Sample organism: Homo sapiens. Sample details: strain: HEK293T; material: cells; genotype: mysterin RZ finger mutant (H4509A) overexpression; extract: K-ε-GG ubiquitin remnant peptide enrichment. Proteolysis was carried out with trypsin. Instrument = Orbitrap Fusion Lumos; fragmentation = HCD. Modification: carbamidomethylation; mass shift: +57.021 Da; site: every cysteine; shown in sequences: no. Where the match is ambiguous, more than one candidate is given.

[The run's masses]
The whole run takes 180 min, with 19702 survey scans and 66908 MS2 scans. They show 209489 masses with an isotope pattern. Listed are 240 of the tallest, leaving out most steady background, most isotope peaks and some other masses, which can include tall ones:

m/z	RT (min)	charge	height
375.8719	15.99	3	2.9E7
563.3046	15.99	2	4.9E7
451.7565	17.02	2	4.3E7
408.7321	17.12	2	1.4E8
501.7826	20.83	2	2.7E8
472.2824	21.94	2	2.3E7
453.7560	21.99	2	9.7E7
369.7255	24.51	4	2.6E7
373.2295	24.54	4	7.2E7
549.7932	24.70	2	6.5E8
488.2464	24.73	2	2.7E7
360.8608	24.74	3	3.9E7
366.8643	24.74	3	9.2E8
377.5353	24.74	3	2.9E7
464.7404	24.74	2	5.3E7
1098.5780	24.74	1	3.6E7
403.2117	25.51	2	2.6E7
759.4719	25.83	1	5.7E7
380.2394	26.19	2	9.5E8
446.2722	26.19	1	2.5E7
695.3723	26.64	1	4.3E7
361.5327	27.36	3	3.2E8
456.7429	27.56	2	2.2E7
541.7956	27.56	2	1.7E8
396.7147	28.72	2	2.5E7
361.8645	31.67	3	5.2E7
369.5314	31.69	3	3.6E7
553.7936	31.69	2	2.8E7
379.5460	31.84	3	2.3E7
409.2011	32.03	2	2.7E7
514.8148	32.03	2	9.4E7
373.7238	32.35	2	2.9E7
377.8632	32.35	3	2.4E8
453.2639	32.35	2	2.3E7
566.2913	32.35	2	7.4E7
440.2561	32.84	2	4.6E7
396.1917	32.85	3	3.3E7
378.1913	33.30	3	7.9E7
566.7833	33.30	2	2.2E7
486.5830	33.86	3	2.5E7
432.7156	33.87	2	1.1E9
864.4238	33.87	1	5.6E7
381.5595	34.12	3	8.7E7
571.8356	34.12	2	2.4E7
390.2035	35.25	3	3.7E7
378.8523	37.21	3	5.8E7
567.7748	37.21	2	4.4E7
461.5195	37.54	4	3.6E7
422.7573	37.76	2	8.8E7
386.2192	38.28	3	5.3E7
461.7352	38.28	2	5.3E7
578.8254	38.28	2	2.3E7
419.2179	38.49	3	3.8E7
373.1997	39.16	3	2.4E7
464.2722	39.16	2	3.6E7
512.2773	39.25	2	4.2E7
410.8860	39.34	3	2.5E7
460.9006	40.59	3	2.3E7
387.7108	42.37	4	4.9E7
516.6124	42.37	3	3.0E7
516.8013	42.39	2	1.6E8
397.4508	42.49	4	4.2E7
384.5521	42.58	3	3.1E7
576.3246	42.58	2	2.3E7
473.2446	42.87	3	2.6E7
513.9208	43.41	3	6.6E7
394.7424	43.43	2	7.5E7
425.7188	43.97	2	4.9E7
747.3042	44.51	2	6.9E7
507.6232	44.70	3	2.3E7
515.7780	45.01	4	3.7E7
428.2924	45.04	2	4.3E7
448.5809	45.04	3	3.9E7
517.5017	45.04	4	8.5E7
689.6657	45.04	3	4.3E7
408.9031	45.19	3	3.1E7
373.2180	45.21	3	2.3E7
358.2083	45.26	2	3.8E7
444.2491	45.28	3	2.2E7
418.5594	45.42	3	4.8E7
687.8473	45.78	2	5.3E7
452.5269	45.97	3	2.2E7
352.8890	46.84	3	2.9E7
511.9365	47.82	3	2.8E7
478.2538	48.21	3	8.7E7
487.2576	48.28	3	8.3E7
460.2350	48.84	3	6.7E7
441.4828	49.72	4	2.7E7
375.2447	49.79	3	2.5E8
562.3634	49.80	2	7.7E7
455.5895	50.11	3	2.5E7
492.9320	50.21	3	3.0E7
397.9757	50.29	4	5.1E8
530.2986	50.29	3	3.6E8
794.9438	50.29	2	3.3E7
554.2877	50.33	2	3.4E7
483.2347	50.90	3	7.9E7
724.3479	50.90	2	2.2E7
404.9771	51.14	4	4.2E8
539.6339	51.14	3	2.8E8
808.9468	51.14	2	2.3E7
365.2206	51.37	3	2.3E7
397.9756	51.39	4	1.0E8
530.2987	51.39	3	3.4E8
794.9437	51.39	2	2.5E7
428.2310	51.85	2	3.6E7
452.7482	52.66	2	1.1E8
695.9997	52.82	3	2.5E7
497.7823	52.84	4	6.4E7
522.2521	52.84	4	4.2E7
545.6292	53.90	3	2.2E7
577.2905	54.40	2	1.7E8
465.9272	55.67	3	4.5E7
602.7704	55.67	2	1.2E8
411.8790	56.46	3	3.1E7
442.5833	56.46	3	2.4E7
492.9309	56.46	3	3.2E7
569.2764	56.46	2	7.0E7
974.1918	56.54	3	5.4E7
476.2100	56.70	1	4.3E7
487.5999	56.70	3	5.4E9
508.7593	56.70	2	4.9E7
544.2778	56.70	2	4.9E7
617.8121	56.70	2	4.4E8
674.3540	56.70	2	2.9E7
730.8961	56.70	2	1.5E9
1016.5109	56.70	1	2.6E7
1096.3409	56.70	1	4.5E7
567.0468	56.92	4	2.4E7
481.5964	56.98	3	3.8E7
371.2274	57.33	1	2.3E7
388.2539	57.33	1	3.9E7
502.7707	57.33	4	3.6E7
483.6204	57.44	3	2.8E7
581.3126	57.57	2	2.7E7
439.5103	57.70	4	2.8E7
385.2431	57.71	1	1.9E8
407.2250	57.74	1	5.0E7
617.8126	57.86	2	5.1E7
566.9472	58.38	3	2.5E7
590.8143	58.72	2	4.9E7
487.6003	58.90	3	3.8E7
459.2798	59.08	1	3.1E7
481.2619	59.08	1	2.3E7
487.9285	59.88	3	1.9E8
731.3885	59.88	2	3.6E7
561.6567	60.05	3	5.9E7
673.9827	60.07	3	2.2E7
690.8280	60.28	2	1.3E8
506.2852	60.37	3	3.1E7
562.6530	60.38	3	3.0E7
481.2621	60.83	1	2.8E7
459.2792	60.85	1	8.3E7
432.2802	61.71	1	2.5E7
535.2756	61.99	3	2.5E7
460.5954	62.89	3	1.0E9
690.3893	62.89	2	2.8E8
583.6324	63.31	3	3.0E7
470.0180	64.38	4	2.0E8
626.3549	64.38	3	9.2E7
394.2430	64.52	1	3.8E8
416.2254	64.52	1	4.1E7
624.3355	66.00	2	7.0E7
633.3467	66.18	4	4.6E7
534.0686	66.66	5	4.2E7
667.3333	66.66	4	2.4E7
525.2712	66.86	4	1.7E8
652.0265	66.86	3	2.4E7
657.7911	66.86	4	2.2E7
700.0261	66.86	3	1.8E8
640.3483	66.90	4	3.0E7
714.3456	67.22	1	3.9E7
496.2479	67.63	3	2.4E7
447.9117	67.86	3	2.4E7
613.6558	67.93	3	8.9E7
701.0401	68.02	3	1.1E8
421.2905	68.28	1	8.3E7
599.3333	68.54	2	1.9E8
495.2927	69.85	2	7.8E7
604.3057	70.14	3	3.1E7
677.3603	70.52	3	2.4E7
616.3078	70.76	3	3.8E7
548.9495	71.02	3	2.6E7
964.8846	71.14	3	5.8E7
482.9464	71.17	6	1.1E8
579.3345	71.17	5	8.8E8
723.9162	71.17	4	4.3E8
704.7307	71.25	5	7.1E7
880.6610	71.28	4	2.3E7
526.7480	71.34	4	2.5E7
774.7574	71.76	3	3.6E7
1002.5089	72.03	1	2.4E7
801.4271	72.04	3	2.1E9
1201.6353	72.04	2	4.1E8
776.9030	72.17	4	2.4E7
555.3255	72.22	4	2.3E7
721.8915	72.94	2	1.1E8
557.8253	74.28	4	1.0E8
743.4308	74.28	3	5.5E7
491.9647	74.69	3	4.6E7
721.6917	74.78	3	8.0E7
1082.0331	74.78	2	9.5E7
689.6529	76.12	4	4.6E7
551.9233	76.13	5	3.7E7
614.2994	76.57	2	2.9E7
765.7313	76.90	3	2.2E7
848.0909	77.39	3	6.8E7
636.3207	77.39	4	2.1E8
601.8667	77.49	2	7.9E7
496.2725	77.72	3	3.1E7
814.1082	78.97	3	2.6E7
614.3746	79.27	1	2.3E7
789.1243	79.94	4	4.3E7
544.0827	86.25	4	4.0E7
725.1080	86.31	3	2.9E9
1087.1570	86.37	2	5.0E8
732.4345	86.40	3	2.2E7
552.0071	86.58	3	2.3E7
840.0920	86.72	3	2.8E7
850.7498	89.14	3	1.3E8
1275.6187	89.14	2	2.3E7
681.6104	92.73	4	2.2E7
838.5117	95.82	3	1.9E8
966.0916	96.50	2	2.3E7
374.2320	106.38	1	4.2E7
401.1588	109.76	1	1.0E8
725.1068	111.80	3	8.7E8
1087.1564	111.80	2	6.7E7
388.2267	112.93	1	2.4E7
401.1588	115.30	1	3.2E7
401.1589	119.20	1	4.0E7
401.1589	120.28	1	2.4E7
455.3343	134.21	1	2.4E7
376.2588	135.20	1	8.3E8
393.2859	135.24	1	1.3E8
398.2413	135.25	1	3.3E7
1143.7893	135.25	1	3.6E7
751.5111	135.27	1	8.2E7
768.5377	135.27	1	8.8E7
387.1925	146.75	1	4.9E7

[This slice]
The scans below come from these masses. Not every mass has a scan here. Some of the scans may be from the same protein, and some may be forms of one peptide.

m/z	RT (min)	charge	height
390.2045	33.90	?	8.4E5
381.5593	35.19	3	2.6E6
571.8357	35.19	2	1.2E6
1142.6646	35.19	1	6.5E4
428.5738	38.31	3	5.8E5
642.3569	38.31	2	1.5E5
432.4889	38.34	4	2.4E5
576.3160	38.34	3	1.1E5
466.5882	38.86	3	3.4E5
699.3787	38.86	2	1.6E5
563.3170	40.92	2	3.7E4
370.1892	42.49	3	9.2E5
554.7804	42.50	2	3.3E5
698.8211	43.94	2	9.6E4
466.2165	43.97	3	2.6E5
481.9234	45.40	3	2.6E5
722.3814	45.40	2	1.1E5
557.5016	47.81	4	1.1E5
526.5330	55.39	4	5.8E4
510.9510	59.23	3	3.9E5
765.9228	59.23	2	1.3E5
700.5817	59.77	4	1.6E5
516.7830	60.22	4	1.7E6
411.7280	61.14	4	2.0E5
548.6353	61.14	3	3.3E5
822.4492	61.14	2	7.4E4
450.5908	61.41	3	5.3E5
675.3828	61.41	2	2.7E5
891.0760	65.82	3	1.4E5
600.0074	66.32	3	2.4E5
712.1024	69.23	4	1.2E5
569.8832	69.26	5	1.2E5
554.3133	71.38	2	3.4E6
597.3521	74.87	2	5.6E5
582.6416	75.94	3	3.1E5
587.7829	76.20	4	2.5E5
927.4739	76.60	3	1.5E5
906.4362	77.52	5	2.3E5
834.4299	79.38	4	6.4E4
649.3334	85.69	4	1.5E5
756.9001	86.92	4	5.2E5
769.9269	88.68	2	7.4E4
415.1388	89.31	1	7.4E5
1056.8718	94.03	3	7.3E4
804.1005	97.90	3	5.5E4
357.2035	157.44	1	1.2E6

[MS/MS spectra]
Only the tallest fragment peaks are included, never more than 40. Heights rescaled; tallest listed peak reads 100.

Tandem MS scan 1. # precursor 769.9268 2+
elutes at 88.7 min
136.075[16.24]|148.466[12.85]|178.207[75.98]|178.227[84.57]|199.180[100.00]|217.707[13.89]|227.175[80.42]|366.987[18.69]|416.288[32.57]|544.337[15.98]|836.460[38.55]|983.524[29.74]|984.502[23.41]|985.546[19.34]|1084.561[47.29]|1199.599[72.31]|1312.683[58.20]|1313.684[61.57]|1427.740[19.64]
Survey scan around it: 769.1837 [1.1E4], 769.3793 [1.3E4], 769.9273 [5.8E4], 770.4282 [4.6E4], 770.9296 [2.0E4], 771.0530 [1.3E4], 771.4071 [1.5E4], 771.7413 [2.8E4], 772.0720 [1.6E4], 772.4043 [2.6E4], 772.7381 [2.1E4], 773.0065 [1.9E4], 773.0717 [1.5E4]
Peak labels: 416.29 [y4], 836.46 [y7], 983.52 [y8], 1084.56 [y9], 1199.60 [y10], 1312.68 [y11], 227.18 [b2], 199.18 [a2], 136.08 [Y immonium], 1313.68 [y11 M+1]
Leading candidate: LLLDTFEYQGLVK
Confidence: high, 99%
Alternative assignments: none

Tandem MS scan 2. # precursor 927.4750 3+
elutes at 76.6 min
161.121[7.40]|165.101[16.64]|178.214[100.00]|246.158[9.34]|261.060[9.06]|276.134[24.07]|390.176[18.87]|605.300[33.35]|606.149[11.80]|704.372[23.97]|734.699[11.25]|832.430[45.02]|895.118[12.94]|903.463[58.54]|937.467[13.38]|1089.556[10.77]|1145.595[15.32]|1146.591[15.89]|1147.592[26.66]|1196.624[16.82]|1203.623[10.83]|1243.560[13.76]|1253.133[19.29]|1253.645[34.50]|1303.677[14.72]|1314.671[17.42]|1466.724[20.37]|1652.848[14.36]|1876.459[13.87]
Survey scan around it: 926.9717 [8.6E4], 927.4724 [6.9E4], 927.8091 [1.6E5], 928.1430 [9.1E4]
Peak labels: 246.16 [y2], 605.30 [y6], 704.37 [y7], 832.43 [y8], 903.46 [y9], 1145.60 [y10], 1303.68 [y12], 1466.72 [y13], 1146.59 [y20^2+], 1253.13 [y22^2+], 276.13 [b2], 390.18 [b3], 1314.67 [b11], 1253.65 [y22^2+ M+1]
Leading candidate: FQNVADLHLYLYSAK[GG]AQVSGQSAR
Confidence: fairly high, 90%
Alternative assignments: none

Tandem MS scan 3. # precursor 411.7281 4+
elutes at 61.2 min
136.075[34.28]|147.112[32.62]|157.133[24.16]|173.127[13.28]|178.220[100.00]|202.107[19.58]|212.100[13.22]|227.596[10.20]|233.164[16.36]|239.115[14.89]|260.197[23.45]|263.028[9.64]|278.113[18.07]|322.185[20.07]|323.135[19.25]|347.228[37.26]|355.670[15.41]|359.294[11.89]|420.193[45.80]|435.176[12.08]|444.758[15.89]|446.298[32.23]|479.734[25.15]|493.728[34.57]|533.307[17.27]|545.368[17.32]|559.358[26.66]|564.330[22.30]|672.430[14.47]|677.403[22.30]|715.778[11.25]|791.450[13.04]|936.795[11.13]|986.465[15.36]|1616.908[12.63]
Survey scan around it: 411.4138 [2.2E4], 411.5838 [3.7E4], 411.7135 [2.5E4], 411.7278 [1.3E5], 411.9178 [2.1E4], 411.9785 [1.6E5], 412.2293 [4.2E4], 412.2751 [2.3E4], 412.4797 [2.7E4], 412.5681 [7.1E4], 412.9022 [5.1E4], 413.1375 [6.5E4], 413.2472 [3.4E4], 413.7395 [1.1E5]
Peak labels: 147.11 [y1], 260.20 [y2], 347.23 [y3], 446.30 [y4], 545.37 [y5], 239.12 [b2], 420.19 [b7^2+], 493.73 [b8^2+]
Leading candidate: THFTHSQFIVVSLK
Confidence: high, 99%
Alternative assignments: none

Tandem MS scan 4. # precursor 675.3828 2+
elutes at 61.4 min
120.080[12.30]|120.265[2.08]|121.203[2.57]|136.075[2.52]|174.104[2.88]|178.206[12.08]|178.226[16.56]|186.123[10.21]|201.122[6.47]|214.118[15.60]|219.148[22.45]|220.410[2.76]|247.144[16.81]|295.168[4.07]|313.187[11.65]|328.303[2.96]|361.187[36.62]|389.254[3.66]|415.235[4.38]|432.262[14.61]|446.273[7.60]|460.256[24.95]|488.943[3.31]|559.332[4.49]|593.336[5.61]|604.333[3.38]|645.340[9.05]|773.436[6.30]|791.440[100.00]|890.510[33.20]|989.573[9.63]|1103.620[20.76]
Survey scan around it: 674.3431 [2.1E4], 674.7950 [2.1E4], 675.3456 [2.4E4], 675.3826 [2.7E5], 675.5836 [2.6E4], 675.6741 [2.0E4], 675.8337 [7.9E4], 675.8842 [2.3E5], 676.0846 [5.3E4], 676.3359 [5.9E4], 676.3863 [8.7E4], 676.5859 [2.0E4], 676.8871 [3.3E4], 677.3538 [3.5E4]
Peak labels: 389.25 [y2], 446.27 [y3], 593.34 [y4], 791.44 [y6], 890.51 [y7], 989.57 [y8], 1103.62 [y9], 247.14 [b2], 361.19 [b3], 460.26 [b4], 773.44 [y6-H2O], 219.15 [a2], 432.26 [a4], 186.12 [VN-CO internal], 214.12 [VN internal], 313.19 [VNV internal], 645.34 [PTFGK[GG] internal], 120.08 [F immonium]
Leading candidate: FVNVVPTFGK[GG]K
Confidence: fairly high, 90%
Alternative assignments: FVNVVPTFGKK[GG] (very low, 5%)
Localization is not certain.

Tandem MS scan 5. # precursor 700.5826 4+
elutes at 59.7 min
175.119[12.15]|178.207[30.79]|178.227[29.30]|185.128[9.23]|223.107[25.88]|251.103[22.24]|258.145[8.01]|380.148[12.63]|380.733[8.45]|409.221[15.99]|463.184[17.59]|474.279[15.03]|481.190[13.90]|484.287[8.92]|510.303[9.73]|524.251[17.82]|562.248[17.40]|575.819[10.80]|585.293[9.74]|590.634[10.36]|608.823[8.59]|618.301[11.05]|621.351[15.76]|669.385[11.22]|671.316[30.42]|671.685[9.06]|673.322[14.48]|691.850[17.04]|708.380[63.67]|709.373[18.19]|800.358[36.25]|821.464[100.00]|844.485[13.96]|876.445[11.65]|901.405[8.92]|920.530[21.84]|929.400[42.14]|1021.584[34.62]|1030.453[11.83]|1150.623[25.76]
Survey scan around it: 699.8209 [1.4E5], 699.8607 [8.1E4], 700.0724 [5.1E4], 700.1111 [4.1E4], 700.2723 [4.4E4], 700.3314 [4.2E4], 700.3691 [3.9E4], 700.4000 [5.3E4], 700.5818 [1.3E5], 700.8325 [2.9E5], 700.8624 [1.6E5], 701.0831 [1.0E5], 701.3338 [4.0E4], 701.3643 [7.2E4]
Peak labels: 175.12 [y1], 409.22 [y3], 524.25 [y4], 671.32 [y5], 800.36 [y6], 929.40 [y7], 1030.45 [y8], 484.29 [b3], 590.63 [b15^3+], 1021.58 [b8-NH3], 876.45 [b15-H2O^2+]
Leading candidate: K[GG]QLISEKPSQEDGNTTEEFDSFR
Confidence: medium, 80%
Alternative assignments: KQLISEK[GG]PSQEDGNTTEEFDSFR (very low, 5%)
Localization is not certain.

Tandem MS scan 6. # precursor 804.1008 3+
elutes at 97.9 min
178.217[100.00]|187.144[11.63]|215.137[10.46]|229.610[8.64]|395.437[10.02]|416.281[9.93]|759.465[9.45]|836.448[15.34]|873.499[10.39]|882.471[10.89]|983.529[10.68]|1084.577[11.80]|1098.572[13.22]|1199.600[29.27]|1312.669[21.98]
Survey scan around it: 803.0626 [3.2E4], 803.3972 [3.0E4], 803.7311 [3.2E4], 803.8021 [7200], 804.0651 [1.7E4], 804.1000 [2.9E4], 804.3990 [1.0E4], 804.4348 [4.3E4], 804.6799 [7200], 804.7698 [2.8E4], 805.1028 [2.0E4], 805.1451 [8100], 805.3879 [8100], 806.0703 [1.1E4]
Compared with scan 1, this peptide measures about 871.44 Da heavier. The peaks in common include scan 1's y4, y7, y8, y9, y10 and y11.
Peak labels: 416.28 [y4], 836.45 [y7], 983.53 [y8], 1084.58 [y9], 1199.60 [y10], 1312.67 [y11], 1098.57 [y19^2+], 215.14 [b2], 882.47 [y14-NH3^2+], 187.14 [a2]
Leading candidate: LTSEGAAK[GG]LLLDTFEYQGLVK
Confidence: fairly high, 90%
Alternative assignments: none

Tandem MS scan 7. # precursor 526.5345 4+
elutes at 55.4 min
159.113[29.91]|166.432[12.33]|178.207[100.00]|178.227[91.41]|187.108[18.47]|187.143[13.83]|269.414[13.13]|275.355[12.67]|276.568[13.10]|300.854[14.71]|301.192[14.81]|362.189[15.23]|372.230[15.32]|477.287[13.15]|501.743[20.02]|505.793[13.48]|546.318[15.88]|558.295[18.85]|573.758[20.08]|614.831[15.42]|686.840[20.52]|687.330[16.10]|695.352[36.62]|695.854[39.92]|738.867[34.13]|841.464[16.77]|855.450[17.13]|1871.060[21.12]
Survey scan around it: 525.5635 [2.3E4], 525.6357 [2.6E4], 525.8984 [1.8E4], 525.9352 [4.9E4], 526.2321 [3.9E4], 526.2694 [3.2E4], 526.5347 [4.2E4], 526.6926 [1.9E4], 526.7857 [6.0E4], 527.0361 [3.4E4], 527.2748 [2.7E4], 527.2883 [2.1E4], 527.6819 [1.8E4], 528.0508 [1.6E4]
Peak labels: 301.19 [y3], 372.23 [y4], 501.74 [y9^2+], 558.30 [y10^2+], 187.11 [y2-NH3]
Leading candidate: K[GG]FVVTKGNIAQMYHAPGK
Confidence: low, 45%
Alternative assignments: KFVVTK[GG]GNIAQMYHAPGK (very low, 15%)
Localization is not certain.

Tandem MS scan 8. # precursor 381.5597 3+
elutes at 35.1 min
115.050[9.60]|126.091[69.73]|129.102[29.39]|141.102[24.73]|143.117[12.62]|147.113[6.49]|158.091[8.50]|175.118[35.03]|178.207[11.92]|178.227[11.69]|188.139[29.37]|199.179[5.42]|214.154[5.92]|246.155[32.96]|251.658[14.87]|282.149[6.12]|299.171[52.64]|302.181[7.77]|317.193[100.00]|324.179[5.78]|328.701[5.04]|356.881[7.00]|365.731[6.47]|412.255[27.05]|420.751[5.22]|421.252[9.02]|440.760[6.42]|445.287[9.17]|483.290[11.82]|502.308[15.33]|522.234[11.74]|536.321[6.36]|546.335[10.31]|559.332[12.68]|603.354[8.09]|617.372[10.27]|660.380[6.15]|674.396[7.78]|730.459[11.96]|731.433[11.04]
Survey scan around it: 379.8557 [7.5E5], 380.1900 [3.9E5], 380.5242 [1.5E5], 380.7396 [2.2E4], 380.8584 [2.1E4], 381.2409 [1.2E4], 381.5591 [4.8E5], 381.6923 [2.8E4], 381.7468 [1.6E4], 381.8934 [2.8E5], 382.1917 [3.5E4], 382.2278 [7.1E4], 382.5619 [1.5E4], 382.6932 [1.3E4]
Peak labels: 175.12 [y1], 603.35 [y4], 302.18 [y4^2+], 536.32 [y8^2+], 299.17 [b3], 412.26 [b4], 158.09 [y1-NH3]
Leading candidate: ALNLQK[GG]VSR
Confidence: fairly high, 95%
Alternative assignments: none

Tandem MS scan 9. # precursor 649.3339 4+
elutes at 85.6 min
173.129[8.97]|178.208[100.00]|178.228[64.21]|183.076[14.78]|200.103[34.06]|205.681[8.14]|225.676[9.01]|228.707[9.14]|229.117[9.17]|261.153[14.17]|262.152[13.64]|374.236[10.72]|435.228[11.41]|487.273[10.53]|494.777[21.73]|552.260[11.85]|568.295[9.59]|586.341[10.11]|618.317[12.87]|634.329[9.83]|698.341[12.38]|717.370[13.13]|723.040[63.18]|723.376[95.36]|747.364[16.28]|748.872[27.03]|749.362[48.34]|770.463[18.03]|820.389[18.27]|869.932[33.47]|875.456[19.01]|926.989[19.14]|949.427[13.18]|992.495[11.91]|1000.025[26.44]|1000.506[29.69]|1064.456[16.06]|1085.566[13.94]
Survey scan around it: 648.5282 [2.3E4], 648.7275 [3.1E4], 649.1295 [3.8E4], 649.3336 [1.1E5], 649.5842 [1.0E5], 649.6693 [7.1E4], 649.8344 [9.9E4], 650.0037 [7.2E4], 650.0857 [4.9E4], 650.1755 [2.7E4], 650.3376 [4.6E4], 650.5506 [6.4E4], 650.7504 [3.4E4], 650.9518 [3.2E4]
Peak labels: 262.15 [y2], 618.32 [y5], 747.36 [y6], 875.46 [y7], 494.78 [y8^2+], 698.34 [y11^2+], 748.87 [y12^2+], 869.93 [y13^2+], 1000.03 [y15^2+], 723.04 [y17^3+], 200.10 [b2], 1085.57 [y9-H2O], 183.08 [b2-NH3], 723.38 [y17^3+ M+1]
Leading candidate: AQLDPAFIK[GG]TYEDIKENLESR
Confidence: high, 99%
Alternative assignments: none

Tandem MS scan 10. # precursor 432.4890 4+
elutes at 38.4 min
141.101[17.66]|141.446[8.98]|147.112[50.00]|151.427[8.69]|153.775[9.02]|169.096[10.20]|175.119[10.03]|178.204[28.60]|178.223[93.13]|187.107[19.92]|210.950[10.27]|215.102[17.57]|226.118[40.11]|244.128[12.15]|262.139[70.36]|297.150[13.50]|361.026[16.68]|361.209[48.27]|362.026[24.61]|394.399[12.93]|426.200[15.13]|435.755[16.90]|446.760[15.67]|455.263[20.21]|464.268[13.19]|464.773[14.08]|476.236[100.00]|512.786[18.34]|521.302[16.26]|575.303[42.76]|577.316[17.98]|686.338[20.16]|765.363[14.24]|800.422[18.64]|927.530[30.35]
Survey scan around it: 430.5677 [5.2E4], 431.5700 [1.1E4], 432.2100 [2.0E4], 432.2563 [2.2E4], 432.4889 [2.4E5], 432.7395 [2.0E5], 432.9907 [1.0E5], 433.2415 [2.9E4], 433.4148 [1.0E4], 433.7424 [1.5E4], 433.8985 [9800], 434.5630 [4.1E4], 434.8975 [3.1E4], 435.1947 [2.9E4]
Peak labels: 147.11 [y1], 262.14 [y2], 361.21 [y3], 476.24 [y4], 575.30 [y5], 800.42 [y7], 927.53 [b7], 464.27 [b7^2+], 512.79 [b8^2+], 244.13 [y2-H2O], 686.34 [y6-NH3], 455.26 [b7-H2O^2+], 141.10 [AP-CO internal], 169.10 [AP internal], 187.11 [VD-CO internal], 215.10 [VD internal], 226.12 [PQ internal], 464.77 [b7^2+ M+1]
Leading candidate: KLKEDK[GG]APQVDVDK
Confidence: low, 45%
Alternative assignments: K[GG]LKEDKAPQVDVDK (very low, 35%); KLK[GG]EDKAPQVDVDK (very low, 20%)
Localization is not certain.

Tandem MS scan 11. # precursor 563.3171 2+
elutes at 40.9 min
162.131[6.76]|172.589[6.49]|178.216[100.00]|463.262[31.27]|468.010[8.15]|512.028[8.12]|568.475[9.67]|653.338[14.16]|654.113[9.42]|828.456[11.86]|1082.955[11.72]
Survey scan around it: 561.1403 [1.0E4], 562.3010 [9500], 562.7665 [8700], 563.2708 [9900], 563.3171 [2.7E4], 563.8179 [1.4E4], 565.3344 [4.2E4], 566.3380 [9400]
Peak labels: 828.46 [y7], 463.26 [y8^2+]
Leading candidate: LSPDGGK[GG]IPK
Confidence: low, 55%
Alternative assignments: none

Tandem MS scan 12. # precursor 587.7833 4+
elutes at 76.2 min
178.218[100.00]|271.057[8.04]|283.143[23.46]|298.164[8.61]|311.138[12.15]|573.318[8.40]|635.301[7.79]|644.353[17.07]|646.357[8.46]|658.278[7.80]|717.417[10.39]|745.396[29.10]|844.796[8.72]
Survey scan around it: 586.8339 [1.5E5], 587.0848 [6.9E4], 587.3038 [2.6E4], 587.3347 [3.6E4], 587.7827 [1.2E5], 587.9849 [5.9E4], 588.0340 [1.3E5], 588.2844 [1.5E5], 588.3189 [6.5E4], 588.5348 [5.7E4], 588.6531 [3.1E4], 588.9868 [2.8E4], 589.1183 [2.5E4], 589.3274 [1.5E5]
Peak labels: 573.32 [y5], 644.35 [y6], 745.40 [y7], 311.14 [b2], 283.14 [a2]
Leading candidate: YFFNK[GG]EGDFNNLTAAAFHK
Confidence: low, 60%
Alternative assignments: none

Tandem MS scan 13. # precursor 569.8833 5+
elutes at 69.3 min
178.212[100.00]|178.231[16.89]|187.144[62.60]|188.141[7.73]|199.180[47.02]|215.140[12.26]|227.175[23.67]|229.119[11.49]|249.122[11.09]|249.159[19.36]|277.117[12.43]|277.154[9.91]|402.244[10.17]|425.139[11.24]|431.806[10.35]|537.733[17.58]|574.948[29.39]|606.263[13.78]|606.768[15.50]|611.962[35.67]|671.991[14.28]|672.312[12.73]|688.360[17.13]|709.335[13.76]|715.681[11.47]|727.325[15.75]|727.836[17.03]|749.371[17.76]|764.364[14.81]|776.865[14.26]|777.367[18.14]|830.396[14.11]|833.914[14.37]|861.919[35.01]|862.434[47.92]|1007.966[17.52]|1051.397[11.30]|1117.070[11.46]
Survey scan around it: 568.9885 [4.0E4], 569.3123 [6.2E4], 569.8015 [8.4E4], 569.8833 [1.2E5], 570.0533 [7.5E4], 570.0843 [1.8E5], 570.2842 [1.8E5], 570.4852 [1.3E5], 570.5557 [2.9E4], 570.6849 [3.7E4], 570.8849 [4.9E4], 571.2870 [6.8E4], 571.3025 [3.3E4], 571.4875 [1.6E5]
Peak labels: 402.24 [y4], 537.73 [y10^2+], 606.26 [y11^2+], 727.33 [y12^2+], 776.87 [y13^2+], 861.92 [y15^2+], 574.95 [y15^3+], 671.99 [y17^3+], 227.18 [b2], 199.18 [a2], 606.77 [y11^2+ M+1], 777.37 [y13^2+ M+1]
Leading candidate: LLLDTFEYQGLVK[GG]HTGGCHCGAVR
Confidence: fairly high, 90%
Alternative assignments: none

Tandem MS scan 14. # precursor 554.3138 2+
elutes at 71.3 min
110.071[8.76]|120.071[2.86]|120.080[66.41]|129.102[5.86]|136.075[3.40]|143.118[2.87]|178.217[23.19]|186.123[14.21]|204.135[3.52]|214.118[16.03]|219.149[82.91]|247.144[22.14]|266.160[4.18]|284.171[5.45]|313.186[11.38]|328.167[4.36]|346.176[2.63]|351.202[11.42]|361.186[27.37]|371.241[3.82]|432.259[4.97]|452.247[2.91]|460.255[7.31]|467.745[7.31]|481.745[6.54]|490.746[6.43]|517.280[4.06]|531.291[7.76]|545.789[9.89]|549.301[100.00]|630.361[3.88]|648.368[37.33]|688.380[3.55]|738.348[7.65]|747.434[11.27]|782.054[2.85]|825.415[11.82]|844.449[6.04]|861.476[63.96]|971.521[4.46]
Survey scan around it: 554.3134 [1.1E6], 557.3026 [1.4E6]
Relative to scan 4, this peptide measures about 242.14 Da lighter. The peaks in common include that scan's b2, b3 and b4. Moved by the same mass: scan 4's y3 to 204.14 (y2 here), y4 to 351.20 (y3 here), y6 to 549.30 (y5 here), y7 to 648.37 (y6 here), y8 to 747.43 (y7 here).
Peak labels: 204.14 [y2], 351.20 [y3], 452.25 [y4], 549.30 [y5], 648.37 [y6], 747.43 [y7], 861.48 [y8], 247.14 [b2], 361.19 [b3], 460.26 [b4], 129.10 [y1-H2O], 186.12 [y2-H2O], 531.29 [y5-H2O], 630.36 [y6-H2O], 844.45 [y8-NH3], 219.15 [a2], 432.26 [a4], 214.12 [VN internal], 313.19 [VNV internal], 328.17 [PTF-H2O internal], 346.18 [PTF internal], 120.08 [F immonium]
Leading candidate: FVNVVPTFGK
Confidence: high, 99%
Alternative assignments: none

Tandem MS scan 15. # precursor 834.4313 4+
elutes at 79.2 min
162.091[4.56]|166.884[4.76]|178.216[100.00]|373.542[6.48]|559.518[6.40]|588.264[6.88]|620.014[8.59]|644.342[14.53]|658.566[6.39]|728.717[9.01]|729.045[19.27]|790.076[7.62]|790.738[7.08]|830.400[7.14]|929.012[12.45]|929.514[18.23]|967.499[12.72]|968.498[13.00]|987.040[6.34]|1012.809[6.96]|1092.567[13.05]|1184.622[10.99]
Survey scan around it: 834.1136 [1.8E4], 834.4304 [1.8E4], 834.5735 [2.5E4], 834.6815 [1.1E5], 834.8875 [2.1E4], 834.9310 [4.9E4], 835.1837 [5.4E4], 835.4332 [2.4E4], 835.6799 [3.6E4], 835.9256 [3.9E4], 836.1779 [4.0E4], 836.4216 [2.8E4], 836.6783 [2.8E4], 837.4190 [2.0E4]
Peak labels: 588.26 [y5], 929.01 [y15^2+], 1092.57 [y18^2+], 728.72 [y18^3+], 1184.62 [y20^2+], 790.08 [y20^3+], 644.34 [b5], 967.50 [b8], 729.05 [y18^3+ M+1], 929.51 [y15^2+ M+1], 968.50 [b8 M+1]
Leading candidate: KLECLPPEPSPDDPESVK[GG]IIFKLPNDSR
Confidence: low, 45%
Alternative assignments: KLECLPPEPSPDDPESVKIIFK[GG]LPNDSR (very low, 15%)
Localization is not certain.

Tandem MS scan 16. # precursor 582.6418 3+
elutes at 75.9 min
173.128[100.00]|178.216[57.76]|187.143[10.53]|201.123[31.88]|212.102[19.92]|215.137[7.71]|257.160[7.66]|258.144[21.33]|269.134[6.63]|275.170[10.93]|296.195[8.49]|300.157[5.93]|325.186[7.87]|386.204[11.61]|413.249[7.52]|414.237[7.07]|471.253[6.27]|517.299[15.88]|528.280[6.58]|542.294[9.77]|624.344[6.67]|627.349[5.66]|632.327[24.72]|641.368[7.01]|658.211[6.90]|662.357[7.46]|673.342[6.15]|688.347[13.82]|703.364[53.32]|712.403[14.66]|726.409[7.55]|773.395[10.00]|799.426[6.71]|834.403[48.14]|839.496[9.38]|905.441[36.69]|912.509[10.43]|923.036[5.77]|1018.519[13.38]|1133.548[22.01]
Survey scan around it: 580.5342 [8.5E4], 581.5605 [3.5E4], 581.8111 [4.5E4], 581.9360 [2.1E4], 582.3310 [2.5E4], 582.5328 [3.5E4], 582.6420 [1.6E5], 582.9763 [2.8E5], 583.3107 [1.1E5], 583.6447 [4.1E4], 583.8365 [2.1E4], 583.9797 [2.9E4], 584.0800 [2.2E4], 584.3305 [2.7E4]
Peak labels: 275.17 [y2], 517.30 [y4], 632.33 [y5], 703.36 [y6], 834.40 [y7], 905.44 [y8], 1018.52 [y9], 1133.55 [y10], 688.35 [y11^2+], 773.40 [y13^2+], 201.12 [b2], 258.14 [b3], 912.51 [b8], 257.16 [y2-H2O], 386.20 [y3-H2O], 173.13 [a2], 300.16 [DLA internal], 413.25 [GLK[GG] internal], 471.25 [LK[GG]D internal], 528.28 [GLK[GG]D internal], 542.29 [K[GG]DLA internal]
Leading candidate: SIGLK[GG]DLAMADLEQK
Confidence: high, 99%
Alternative assignments: none

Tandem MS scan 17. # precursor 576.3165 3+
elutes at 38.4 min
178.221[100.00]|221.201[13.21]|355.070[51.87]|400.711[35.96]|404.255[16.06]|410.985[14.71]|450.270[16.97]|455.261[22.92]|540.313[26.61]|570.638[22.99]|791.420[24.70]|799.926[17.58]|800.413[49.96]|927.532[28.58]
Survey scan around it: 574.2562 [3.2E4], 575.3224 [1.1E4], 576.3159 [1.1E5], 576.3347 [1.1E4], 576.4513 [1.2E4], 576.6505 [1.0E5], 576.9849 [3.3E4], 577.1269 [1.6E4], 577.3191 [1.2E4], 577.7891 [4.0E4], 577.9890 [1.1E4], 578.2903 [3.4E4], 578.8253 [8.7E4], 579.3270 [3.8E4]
Peak labels: 800.41 [y7], 400.71 [y7^2+], 799.93 [y13^2+], 927.53 [b7], 791.42 [y13-NH3^2+], 455.26 [b7-H2O^2+], 570.64 [parent-NH3^3+]
Leading candidate: KLK[GG]EDKAPQVDVDK
Confidence: very low, 30%
Alternative assignments: KLKEDK[GG]APQVDVDK (very low, 25%); K[GG]LKEDKAPQVDVDK (very low, 5%)
Localization is not certain.

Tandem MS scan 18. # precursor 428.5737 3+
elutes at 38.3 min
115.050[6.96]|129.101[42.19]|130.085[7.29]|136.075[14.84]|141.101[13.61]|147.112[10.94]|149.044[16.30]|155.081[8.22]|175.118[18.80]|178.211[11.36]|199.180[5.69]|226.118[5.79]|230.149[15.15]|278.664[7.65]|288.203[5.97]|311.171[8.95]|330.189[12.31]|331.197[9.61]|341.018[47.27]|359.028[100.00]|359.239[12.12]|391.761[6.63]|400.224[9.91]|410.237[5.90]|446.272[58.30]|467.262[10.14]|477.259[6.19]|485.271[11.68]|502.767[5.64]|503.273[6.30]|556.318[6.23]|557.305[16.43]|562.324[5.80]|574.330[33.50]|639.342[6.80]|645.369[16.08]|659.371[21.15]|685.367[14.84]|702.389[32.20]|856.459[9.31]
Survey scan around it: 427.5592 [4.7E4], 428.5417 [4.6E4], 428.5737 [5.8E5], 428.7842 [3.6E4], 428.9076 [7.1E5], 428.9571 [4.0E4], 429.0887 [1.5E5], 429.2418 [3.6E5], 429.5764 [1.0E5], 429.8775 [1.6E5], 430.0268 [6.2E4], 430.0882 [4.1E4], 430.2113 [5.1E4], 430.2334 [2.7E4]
Peak labels: 175.12 [y1], 288.20 [y2], 359.24 [y3], 446.27 [y4], 574.33 [y5], 645.37 [y6], 702.39 [y7], 400.22 [y8^2+], 856.46 [y9], 477.26 [y10^2+], 230.15 [b2], 331.20 [b3], 485.27 [b5], 639.34 [b7], 556.32 [y5-H2O], 557.31 [y5-NH3], 278.66 [y5-H2O^2+], 685.37 [y7-NH3], 410.24 [b4-H2O], 467.26 [b5-H2O], 311.17 [b7-H2O^2+], 155.08 [PG internal], 226.12 [PGA internal]
Leading candidate: TKTPGPGAQSALR
Confidence: high, 99%
Alternative assignments: none

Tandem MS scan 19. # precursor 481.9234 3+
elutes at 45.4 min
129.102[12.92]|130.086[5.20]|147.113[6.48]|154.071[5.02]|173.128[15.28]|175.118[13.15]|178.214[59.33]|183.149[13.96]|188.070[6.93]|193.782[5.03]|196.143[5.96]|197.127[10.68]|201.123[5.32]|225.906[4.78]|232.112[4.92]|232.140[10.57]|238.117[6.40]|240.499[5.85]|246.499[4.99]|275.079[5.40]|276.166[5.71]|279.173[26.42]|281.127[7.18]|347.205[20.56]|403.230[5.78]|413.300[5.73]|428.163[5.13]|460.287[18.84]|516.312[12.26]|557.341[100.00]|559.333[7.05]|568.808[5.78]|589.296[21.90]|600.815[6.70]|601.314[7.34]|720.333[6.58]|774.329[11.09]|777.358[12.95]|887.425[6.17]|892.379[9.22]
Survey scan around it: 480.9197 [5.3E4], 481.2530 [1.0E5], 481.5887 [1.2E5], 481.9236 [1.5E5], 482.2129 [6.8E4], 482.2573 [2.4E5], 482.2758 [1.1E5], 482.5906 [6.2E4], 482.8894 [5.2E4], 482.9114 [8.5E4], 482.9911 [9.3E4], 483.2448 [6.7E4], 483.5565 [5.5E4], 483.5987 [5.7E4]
Peak labels: 175.12 [y1], 276.17 [y2], 347.21 [y3], 460.29 [y4], 557.34 [y5], 279.17 [y5^2+], 774.33 [b6], 887.43 [b7]
Leading candidate: NNK[GG]SDTLPLATR
Confidence: high, 99%
Alternative assignments: none

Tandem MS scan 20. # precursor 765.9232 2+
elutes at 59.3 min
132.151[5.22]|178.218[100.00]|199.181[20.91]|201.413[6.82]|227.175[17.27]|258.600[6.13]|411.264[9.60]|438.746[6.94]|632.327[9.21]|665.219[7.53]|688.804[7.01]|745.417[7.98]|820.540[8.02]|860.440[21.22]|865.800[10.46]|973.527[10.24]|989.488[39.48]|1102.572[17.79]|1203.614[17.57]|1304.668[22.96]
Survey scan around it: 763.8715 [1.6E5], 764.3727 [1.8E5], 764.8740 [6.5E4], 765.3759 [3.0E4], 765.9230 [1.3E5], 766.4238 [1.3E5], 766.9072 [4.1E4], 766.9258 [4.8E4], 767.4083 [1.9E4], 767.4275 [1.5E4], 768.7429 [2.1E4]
Peak labels: 632.33 [y4], 745.42 [y5], 860.44 [y6], 989.49 [y7], 1102.57 [y8], 1203.61 [y9], 1304.67 [y10], 227.18 [b2], 411.26 [b4-H2O], 199.18 [a2]
Leading candidate: ILTTIEDLDQK[GG]K
Confidence: fairly high, 90%
Alternative assignments: ILTTIEDLDQKK[GG] (very low, 10%)
Localization is not certain.

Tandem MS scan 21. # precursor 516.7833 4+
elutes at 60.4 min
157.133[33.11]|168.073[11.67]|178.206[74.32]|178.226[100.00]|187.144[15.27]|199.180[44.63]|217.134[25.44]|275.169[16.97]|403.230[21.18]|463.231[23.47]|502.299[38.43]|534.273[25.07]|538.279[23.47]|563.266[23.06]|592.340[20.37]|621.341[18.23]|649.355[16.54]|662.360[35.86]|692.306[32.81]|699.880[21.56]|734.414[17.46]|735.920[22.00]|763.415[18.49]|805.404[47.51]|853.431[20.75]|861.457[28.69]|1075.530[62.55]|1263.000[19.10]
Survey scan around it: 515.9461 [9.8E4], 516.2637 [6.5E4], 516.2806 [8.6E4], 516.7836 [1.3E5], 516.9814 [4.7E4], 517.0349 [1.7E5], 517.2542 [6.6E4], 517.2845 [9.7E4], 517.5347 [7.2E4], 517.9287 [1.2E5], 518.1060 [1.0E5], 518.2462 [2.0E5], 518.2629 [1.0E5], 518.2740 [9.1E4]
Peak labels: 275.17 [y2], 403.23 [y3], 502.30 [y4], 1075.53 [y8], 538.28 [y8^2+], 861.46 [y14^2+], 734.41 [b6], 187.14 [a2], 463.23 [PFFA internal], 534.27 [PFFAA internal]
Leading candidate: ITKPFFAAISDEK[GG]VQQK
Confidence: fairly high, 90%
Alternative assignments: none

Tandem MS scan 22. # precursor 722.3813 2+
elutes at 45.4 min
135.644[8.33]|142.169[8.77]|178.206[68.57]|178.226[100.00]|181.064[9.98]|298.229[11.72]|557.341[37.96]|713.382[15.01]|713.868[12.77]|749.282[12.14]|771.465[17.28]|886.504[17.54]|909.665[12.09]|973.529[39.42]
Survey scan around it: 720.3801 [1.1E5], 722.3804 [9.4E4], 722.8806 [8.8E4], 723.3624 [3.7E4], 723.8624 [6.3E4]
Peak labels: 557.34 [y5], 771.47 [y7], 886.50 [y8], 973.53 [y9], 713.38 [parent-H2O^2+], 713.87 [parent-NH3^2+]
Leading candidate: NNK[GG]SDTLPLATR
Confidence: fairly high, 90%
Alternative assignments: none

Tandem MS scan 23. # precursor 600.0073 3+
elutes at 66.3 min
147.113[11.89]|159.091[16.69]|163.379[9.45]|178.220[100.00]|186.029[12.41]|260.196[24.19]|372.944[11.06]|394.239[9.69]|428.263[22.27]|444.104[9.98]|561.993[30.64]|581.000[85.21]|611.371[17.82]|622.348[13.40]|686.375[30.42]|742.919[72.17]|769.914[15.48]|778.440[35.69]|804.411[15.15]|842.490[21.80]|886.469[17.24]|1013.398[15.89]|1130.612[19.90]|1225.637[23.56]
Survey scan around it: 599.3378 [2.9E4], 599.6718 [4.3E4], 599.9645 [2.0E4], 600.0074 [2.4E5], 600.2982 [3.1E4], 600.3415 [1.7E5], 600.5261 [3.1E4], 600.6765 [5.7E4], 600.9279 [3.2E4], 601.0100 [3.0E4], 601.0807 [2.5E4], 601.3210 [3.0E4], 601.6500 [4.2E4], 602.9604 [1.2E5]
Peak labels: 147.11 [y1], 260.20 [y2], 394.24 [y6^2+], 1130.61 [y9], 622.35 [y10^2+], 686.38 [y11^2+], 742.92 [y12^2+], 778.44 [y13^2+], 769.91 [b12^2+]
Leading candidate: K[GG]ALQLEVDRLEELK
Confidence: high, 99%
Alternative assignments: none

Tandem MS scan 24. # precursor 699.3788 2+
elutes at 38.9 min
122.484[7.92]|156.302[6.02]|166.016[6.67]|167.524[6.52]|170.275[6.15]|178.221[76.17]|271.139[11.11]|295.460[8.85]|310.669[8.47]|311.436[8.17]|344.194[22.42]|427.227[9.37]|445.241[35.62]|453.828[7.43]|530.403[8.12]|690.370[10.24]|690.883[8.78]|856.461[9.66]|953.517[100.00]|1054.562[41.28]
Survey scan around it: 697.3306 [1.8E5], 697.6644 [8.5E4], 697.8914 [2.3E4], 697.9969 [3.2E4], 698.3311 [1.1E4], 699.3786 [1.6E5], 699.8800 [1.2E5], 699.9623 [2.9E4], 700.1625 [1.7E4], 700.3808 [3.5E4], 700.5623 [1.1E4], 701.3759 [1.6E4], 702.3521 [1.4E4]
Compared with scan 18, the neutral mass is about 114.04 Da heavier. Recurring here: that scan's y9. Shifted by that mass: scan 18's b2 to 344.19, b3 to 445.24.
Peak labels: 856.46 [y9], 953.52 [y10], 1054.56 [y11], 344.19 [b2], 445.24 [b3], 427.23 [b3-H2O], 690.37 [parent-H2O^2+]
Leading candidate: TK[GG]TPGPGAQSALR
Confidence: fairly high, 90%
Alternative assignments: none

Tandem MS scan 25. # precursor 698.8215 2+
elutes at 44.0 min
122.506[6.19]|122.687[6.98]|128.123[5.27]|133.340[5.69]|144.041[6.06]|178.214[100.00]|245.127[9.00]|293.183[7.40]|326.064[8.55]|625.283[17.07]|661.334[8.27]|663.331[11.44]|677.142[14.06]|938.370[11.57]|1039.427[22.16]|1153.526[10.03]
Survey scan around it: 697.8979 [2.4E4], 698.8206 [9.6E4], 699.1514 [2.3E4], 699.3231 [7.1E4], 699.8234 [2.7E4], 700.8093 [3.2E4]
Peak labels: 938.37 [y7], 1039.43 [y8], 625.28 [y10^2+], 245.13 [b2]
Leading candidate: FPLTCDGCGK[GG]K
Confidence: fairly high, 90%
Alternative assignments: FPLTCDGCGKK[GG] (very low, 5%)
Localization is not certain.

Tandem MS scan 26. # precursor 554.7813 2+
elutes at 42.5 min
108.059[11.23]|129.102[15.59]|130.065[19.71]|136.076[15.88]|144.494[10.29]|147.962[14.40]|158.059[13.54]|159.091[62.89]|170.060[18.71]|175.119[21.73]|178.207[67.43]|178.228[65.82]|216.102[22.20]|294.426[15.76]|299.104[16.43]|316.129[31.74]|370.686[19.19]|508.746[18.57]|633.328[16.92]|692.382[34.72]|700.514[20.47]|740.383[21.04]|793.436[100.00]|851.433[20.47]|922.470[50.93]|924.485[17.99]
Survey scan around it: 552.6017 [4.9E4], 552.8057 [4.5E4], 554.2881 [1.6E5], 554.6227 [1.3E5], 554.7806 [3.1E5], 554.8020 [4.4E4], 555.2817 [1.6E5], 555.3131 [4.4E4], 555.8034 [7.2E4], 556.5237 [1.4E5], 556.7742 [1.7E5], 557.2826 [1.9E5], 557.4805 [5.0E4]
Peak labels: 175.12 [y1], 692.38 [y4], 793.44 [y5], 922.47 [y6], 316.13 [b2], 159.09 [W immonium]
Leading candidate: WETFQK[GG]R
Confidence: high, 98%
Alternative assignments: none

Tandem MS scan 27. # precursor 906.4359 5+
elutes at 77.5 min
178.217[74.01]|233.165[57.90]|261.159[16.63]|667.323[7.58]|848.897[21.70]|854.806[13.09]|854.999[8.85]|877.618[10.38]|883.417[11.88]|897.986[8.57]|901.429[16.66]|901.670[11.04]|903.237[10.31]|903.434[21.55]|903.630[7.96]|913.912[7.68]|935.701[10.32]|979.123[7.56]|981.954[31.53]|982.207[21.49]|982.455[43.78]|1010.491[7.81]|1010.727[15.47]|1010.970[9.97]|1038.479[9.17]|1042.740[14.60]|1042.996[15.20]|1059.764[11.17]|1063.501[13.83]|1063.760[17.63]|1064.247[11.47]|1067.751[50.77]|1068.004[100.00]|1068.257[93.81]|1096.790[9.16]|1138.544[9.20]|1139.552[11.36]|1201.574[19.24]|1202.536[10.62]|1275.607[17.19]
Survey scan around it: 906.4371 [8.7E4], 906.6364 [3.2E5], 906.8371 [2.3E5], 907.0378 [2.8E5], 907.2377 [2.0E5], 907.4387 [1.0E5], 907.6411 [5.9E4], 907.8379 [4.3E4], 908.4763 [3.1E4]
Peak labels: 848.90 [y14^2+], 981.95 [y16^2+], 1038.48 [y17^2+], 1138.54 [y19^2+], 883.42 [y22^3+], 261.16 [b2], 233.17 [a2], 982.46 [y16^2+ M+1]
Leading candidate: FITEIWHPNVDK[GG]NGDVCISILHEPGEDKYGYEKPEER
Confidence: low, 60%
Alternative assignments: none

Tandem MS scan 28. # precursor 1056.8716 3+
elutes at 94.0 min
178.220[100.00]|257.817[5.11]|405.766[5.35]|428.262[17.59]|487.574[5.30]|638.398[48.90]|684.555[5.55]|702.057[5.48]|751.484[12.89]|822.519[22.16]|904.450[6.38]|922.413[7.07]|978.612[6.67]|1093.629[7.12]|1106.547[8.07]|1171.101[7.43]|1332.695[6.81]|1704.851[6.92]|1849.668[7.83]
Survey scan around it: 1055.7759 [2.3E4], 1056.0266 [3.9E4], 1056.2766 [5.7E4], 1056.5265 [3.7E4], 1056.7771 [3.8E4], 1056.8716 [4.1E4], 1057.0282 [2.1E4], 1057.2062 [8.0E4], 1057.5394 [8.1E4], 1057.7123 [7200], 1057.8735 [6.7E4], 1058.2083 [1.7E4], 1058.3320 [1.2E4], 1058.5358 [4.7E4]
Peak labels: 428.26 [y4], 638.40 [y6], 751.48 [y7], 822.52 [y8], 978.61 [y10], 1093.63 [y11], 922.41 [b7], 1332.70 [b11], 1704.85 [y17-NH3]
Leading candidate: K[GG]MTEFGNLALIDQDAGQEDGVAIPLPGVR
Confidence: fairly high, 90%
Alternative assignments: none

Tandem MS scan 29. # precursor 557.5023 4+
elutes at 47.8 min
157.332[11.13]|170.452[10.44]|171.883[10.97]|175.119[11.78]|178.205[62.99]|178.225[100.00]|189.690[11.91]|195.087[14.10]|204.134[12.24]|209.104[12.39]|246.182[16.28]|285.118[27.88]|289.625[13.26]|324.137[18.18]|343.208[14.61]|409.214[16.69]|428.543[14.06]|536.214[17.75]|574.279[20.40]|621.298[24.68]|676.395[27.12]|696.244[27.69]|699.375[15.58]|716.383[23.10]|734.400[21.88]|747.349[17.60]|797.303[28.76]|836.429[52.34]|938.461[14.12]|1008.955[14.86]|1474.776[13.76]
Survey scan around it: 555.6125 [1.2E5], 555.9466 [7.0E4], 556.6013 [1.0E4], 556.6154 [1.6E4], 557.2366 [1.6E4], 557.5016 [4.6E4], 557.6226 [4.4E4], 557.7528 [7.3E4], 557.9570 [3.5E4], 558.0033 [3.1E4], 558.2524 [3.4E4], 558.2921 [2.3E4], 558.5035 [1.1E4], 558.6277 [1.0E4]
Peak labels: 204.13 [y2], 536.21 [y5], 696.24 [y6], 747.35 [y12^2+], 209.10 [b2], 574.28 [b5]
Leading candidate: AHHEVCPK[GG]FPLTCDGCGK
Confidence: fairly high, 90%
Alternative assignments: none

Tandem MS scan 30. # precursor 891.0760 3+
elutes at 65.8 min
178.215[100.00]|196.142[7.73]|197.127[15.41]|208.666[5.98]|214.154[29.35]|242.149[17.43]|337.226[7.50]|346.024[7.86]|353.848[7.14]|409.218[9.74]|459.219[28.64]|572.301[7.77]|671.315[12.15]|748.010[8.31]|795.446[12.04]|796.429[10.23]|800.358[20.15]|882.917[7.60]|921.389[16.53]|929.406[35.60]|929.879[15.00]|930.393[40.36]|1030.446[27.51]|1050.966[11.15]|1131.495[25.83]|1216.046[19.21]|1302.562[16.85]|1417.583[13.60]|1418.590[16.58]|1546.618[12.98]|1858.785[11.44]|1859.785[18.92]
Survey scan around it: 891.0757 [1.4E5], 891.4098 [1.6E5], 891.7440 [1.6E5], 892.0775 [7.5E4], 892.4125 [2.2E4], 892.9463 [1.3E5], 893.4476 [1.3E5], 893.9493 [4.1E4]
Peak labels: 409.22 [y3], 671.32 [y5], 800.36 [y6], 929.41 [y7], 1030.45 [y8], 1131.50 [y9], 1302.56 [y11], 1417.58 [y12], 1546.62 [y13], 1858.79 [y16], 929.88 [y16^2+], 1050.97 [y17^2+], 242.15 [b2], 921.39 [y16-NH3^2+], 337.23 [b3-H2O], 795.45 [b6-H2O], 796.43 [b6-NH3], 214.15 [a2], 459.22 [SEK[GG] internal], 572.30 [ISEK[GG] internal], 1418.59 [y12 M+1], 1859.79 [y16 M+1]
Leading candidate: QLISEK[GG]PSQEDGNTTEEFDSFR
Confidence: high, 99%
Alternative assignments: none

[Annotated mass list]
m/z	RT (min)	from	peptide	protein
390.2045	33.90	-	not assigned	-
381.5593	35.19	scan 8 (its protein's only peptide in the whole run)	ALNLQK[GG]VSR	EP400 (rests on one peptide)
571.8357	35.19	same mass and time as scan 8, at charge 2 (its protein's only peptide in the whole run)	ALNLQK[GG]VSR	EP400 (rests on one peptide)
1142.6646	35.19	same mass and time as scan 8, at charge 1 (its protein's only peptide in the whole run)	ALNLQK[GG]VSR	EP400 (rests on one peptide)
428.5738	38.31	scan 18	TKTPGPGAQSALR	RPS14
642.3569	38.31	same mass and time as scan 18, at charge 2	TKTPGPGAQSALR	RPS14
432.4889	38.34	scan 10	KLKEDK[GG]APQVDVDK (site uncertain)	GARS1
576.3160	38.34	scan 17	KLK[GG]EDKAPQVDVDK (only a guess)	GARS1, if the peptide is right
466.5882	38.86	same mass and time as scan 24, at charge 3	TK[GG]TPGPGAQSALR	RPS14
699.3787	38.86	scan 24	TK[GG]TPGPGAQSALR	RPS14
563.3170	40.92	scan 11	LSPDGGK[GG]IPK (uncertain)	HEATR1, if the peptide is right
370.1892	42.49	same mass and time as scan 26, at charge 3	WETFQK[GG]R	CENPV
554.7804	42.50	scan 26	WETFQK[GG]R	CENPV
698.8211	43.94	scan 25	FPLTCDGCGK[GG]K (site uncertain)	TRAF2
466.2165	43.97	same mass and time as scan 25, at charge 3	FPLTCDGCGK[GG]K (site uncertain)	TRAF2
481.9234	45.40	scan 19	NNK[GG]SDTLPLATR	PWP2
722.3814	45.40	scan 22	NNK[GG]SDTLPLATR	PWP2
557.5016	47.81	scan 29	AHHEVCPK[GG]FPLTCDGCGK	TRAF2
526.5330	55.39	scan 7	K[GG]FVVTKGNIAQMYHAPGK (only a guess)	PWP2, if the peptide is right
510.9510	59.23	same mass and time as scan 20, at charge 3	ILTTIEDLDQK[GG]K (site uncertain)	SMC2
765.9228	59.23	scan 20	ILTTIEDLDQK[GG]K (site uncertain)	SMC2
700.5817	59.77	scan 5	K[GG]QLISEKPSQEDGNTTEEFDSFR (site uncertain)	CAMLG
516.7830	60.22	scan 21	ITKPFFAAISDEK[GG]VQQK	HEATR1
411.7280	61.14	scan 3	THFTHSQFIVVSLK	SMC2
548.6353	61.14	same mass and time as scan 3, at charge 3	THFTHSQFIVVSLK	SMC2
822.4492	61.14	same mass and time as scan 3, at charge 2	THFTHSQFIVVSLK	SMC2
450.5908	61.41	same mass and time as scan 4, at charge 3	FVNVVPTFGK[GG]K (site uncertain)	FAU
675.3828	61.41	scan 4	FVNVVPTFGK[GG]K (site uncertain)	FAU
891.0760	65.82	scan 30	QLISEK[GG]PSQEDGNTTEEFDSFR	CAMLG
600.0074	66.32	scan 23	K[GG]ALQLEVDRLEELK	PRC1
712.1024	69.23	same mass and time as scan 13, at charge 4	LLLDTFEYQGLVK[GG]HTGGCHCGAVR	CENPV
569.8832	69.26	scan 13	LLLDTFEYQGLVK[GG]HTGGCHCGAVR	CENPV
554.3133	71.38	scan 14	FVNVVPTFGK	FAU
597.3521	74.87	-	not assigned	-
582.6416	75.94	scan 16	SIGLK[GG]DLAMADLEQK	TRAF2
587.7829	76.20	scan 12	YFFNK[GG]EGDFNNLTAAAFHK (uncertain)	PWP2, if the peptide is right
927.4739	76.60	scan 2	FQNVADLHLYLYSAK[GG]AQVSGQSAR	GARS1
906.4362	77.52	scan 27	FITEIWHPNVDK[GG]NGDVCISILHEPGEDKYGYEKPEER (uncertain)	UBE2G1, if the peptide is right
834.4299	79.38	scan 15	KLECLPPEPSPDDPESVK[GG]IIFKLPNDSR (only a guess)	FAF2, if the peptide is right
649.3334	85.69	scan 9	AQLDPAFIK[GG]TYEDIKENLESR	MPST
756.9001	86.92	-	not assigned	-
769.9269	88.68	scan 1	LLLDTFEYQGLVK	CENPV
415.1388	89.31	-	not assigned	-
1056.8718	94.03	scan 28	K[GG]MTEFGNLALIDQDAGQEDGVAIPLPGVR	PWP2
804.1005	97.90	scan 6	LTSEGAAK[GG]LLLDTFEYQGLVK	CENPV
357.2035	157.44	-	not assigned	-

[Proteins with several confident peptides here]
- Scans 1, 6, 13 and 26: 4 peptides of Centromere protein V (CENPV, Q7Z7K6). These scans cover residues 118-124 and 127-158 of its 275 residues.
- Scans 2 and 10: 2 peptides of Glycine--tRNA ligase (GARS1, P41250). These scans cover residues 80-93 and 365-388 of its 739 residues. Scan 17 may belong here too.
- Scans 3 and 20: 2 peptides of Structural maintenance of chromosomes protein 2 (SMC2, O95347). These scans cover residues 1015-1026 and 1133-1146 of its 1197 residues.
- Scans 4 and 14: 2 peptides of Ubiquitin-like FUBI-ribosomal protein eS30 fusion protein (FAU, P62861). These scans cover residues 116-126 of its 133 residues.
- Scans 5 and 30: 2 peptides of Guided entry of tail-anchored proteins factor CAMLG (CAMLG, P49069). These scans cover residues 167-189 of its 296 residues.
- Scans 16, 25 and 29: 3 peptides of TNF receptor-associated factor 2 (TRAF2, Q12933). These scans cover residues 177-195 and 327-341 of its 501 residues.
- Scans 19, 22 and 28: 2 peptides of Periodic tryptophan protein 2 homolog (PWP2, Q15269). These scans cover residues 44-55 and 662-690 of its 919 residues. Scans 7 and 12 may belong here too.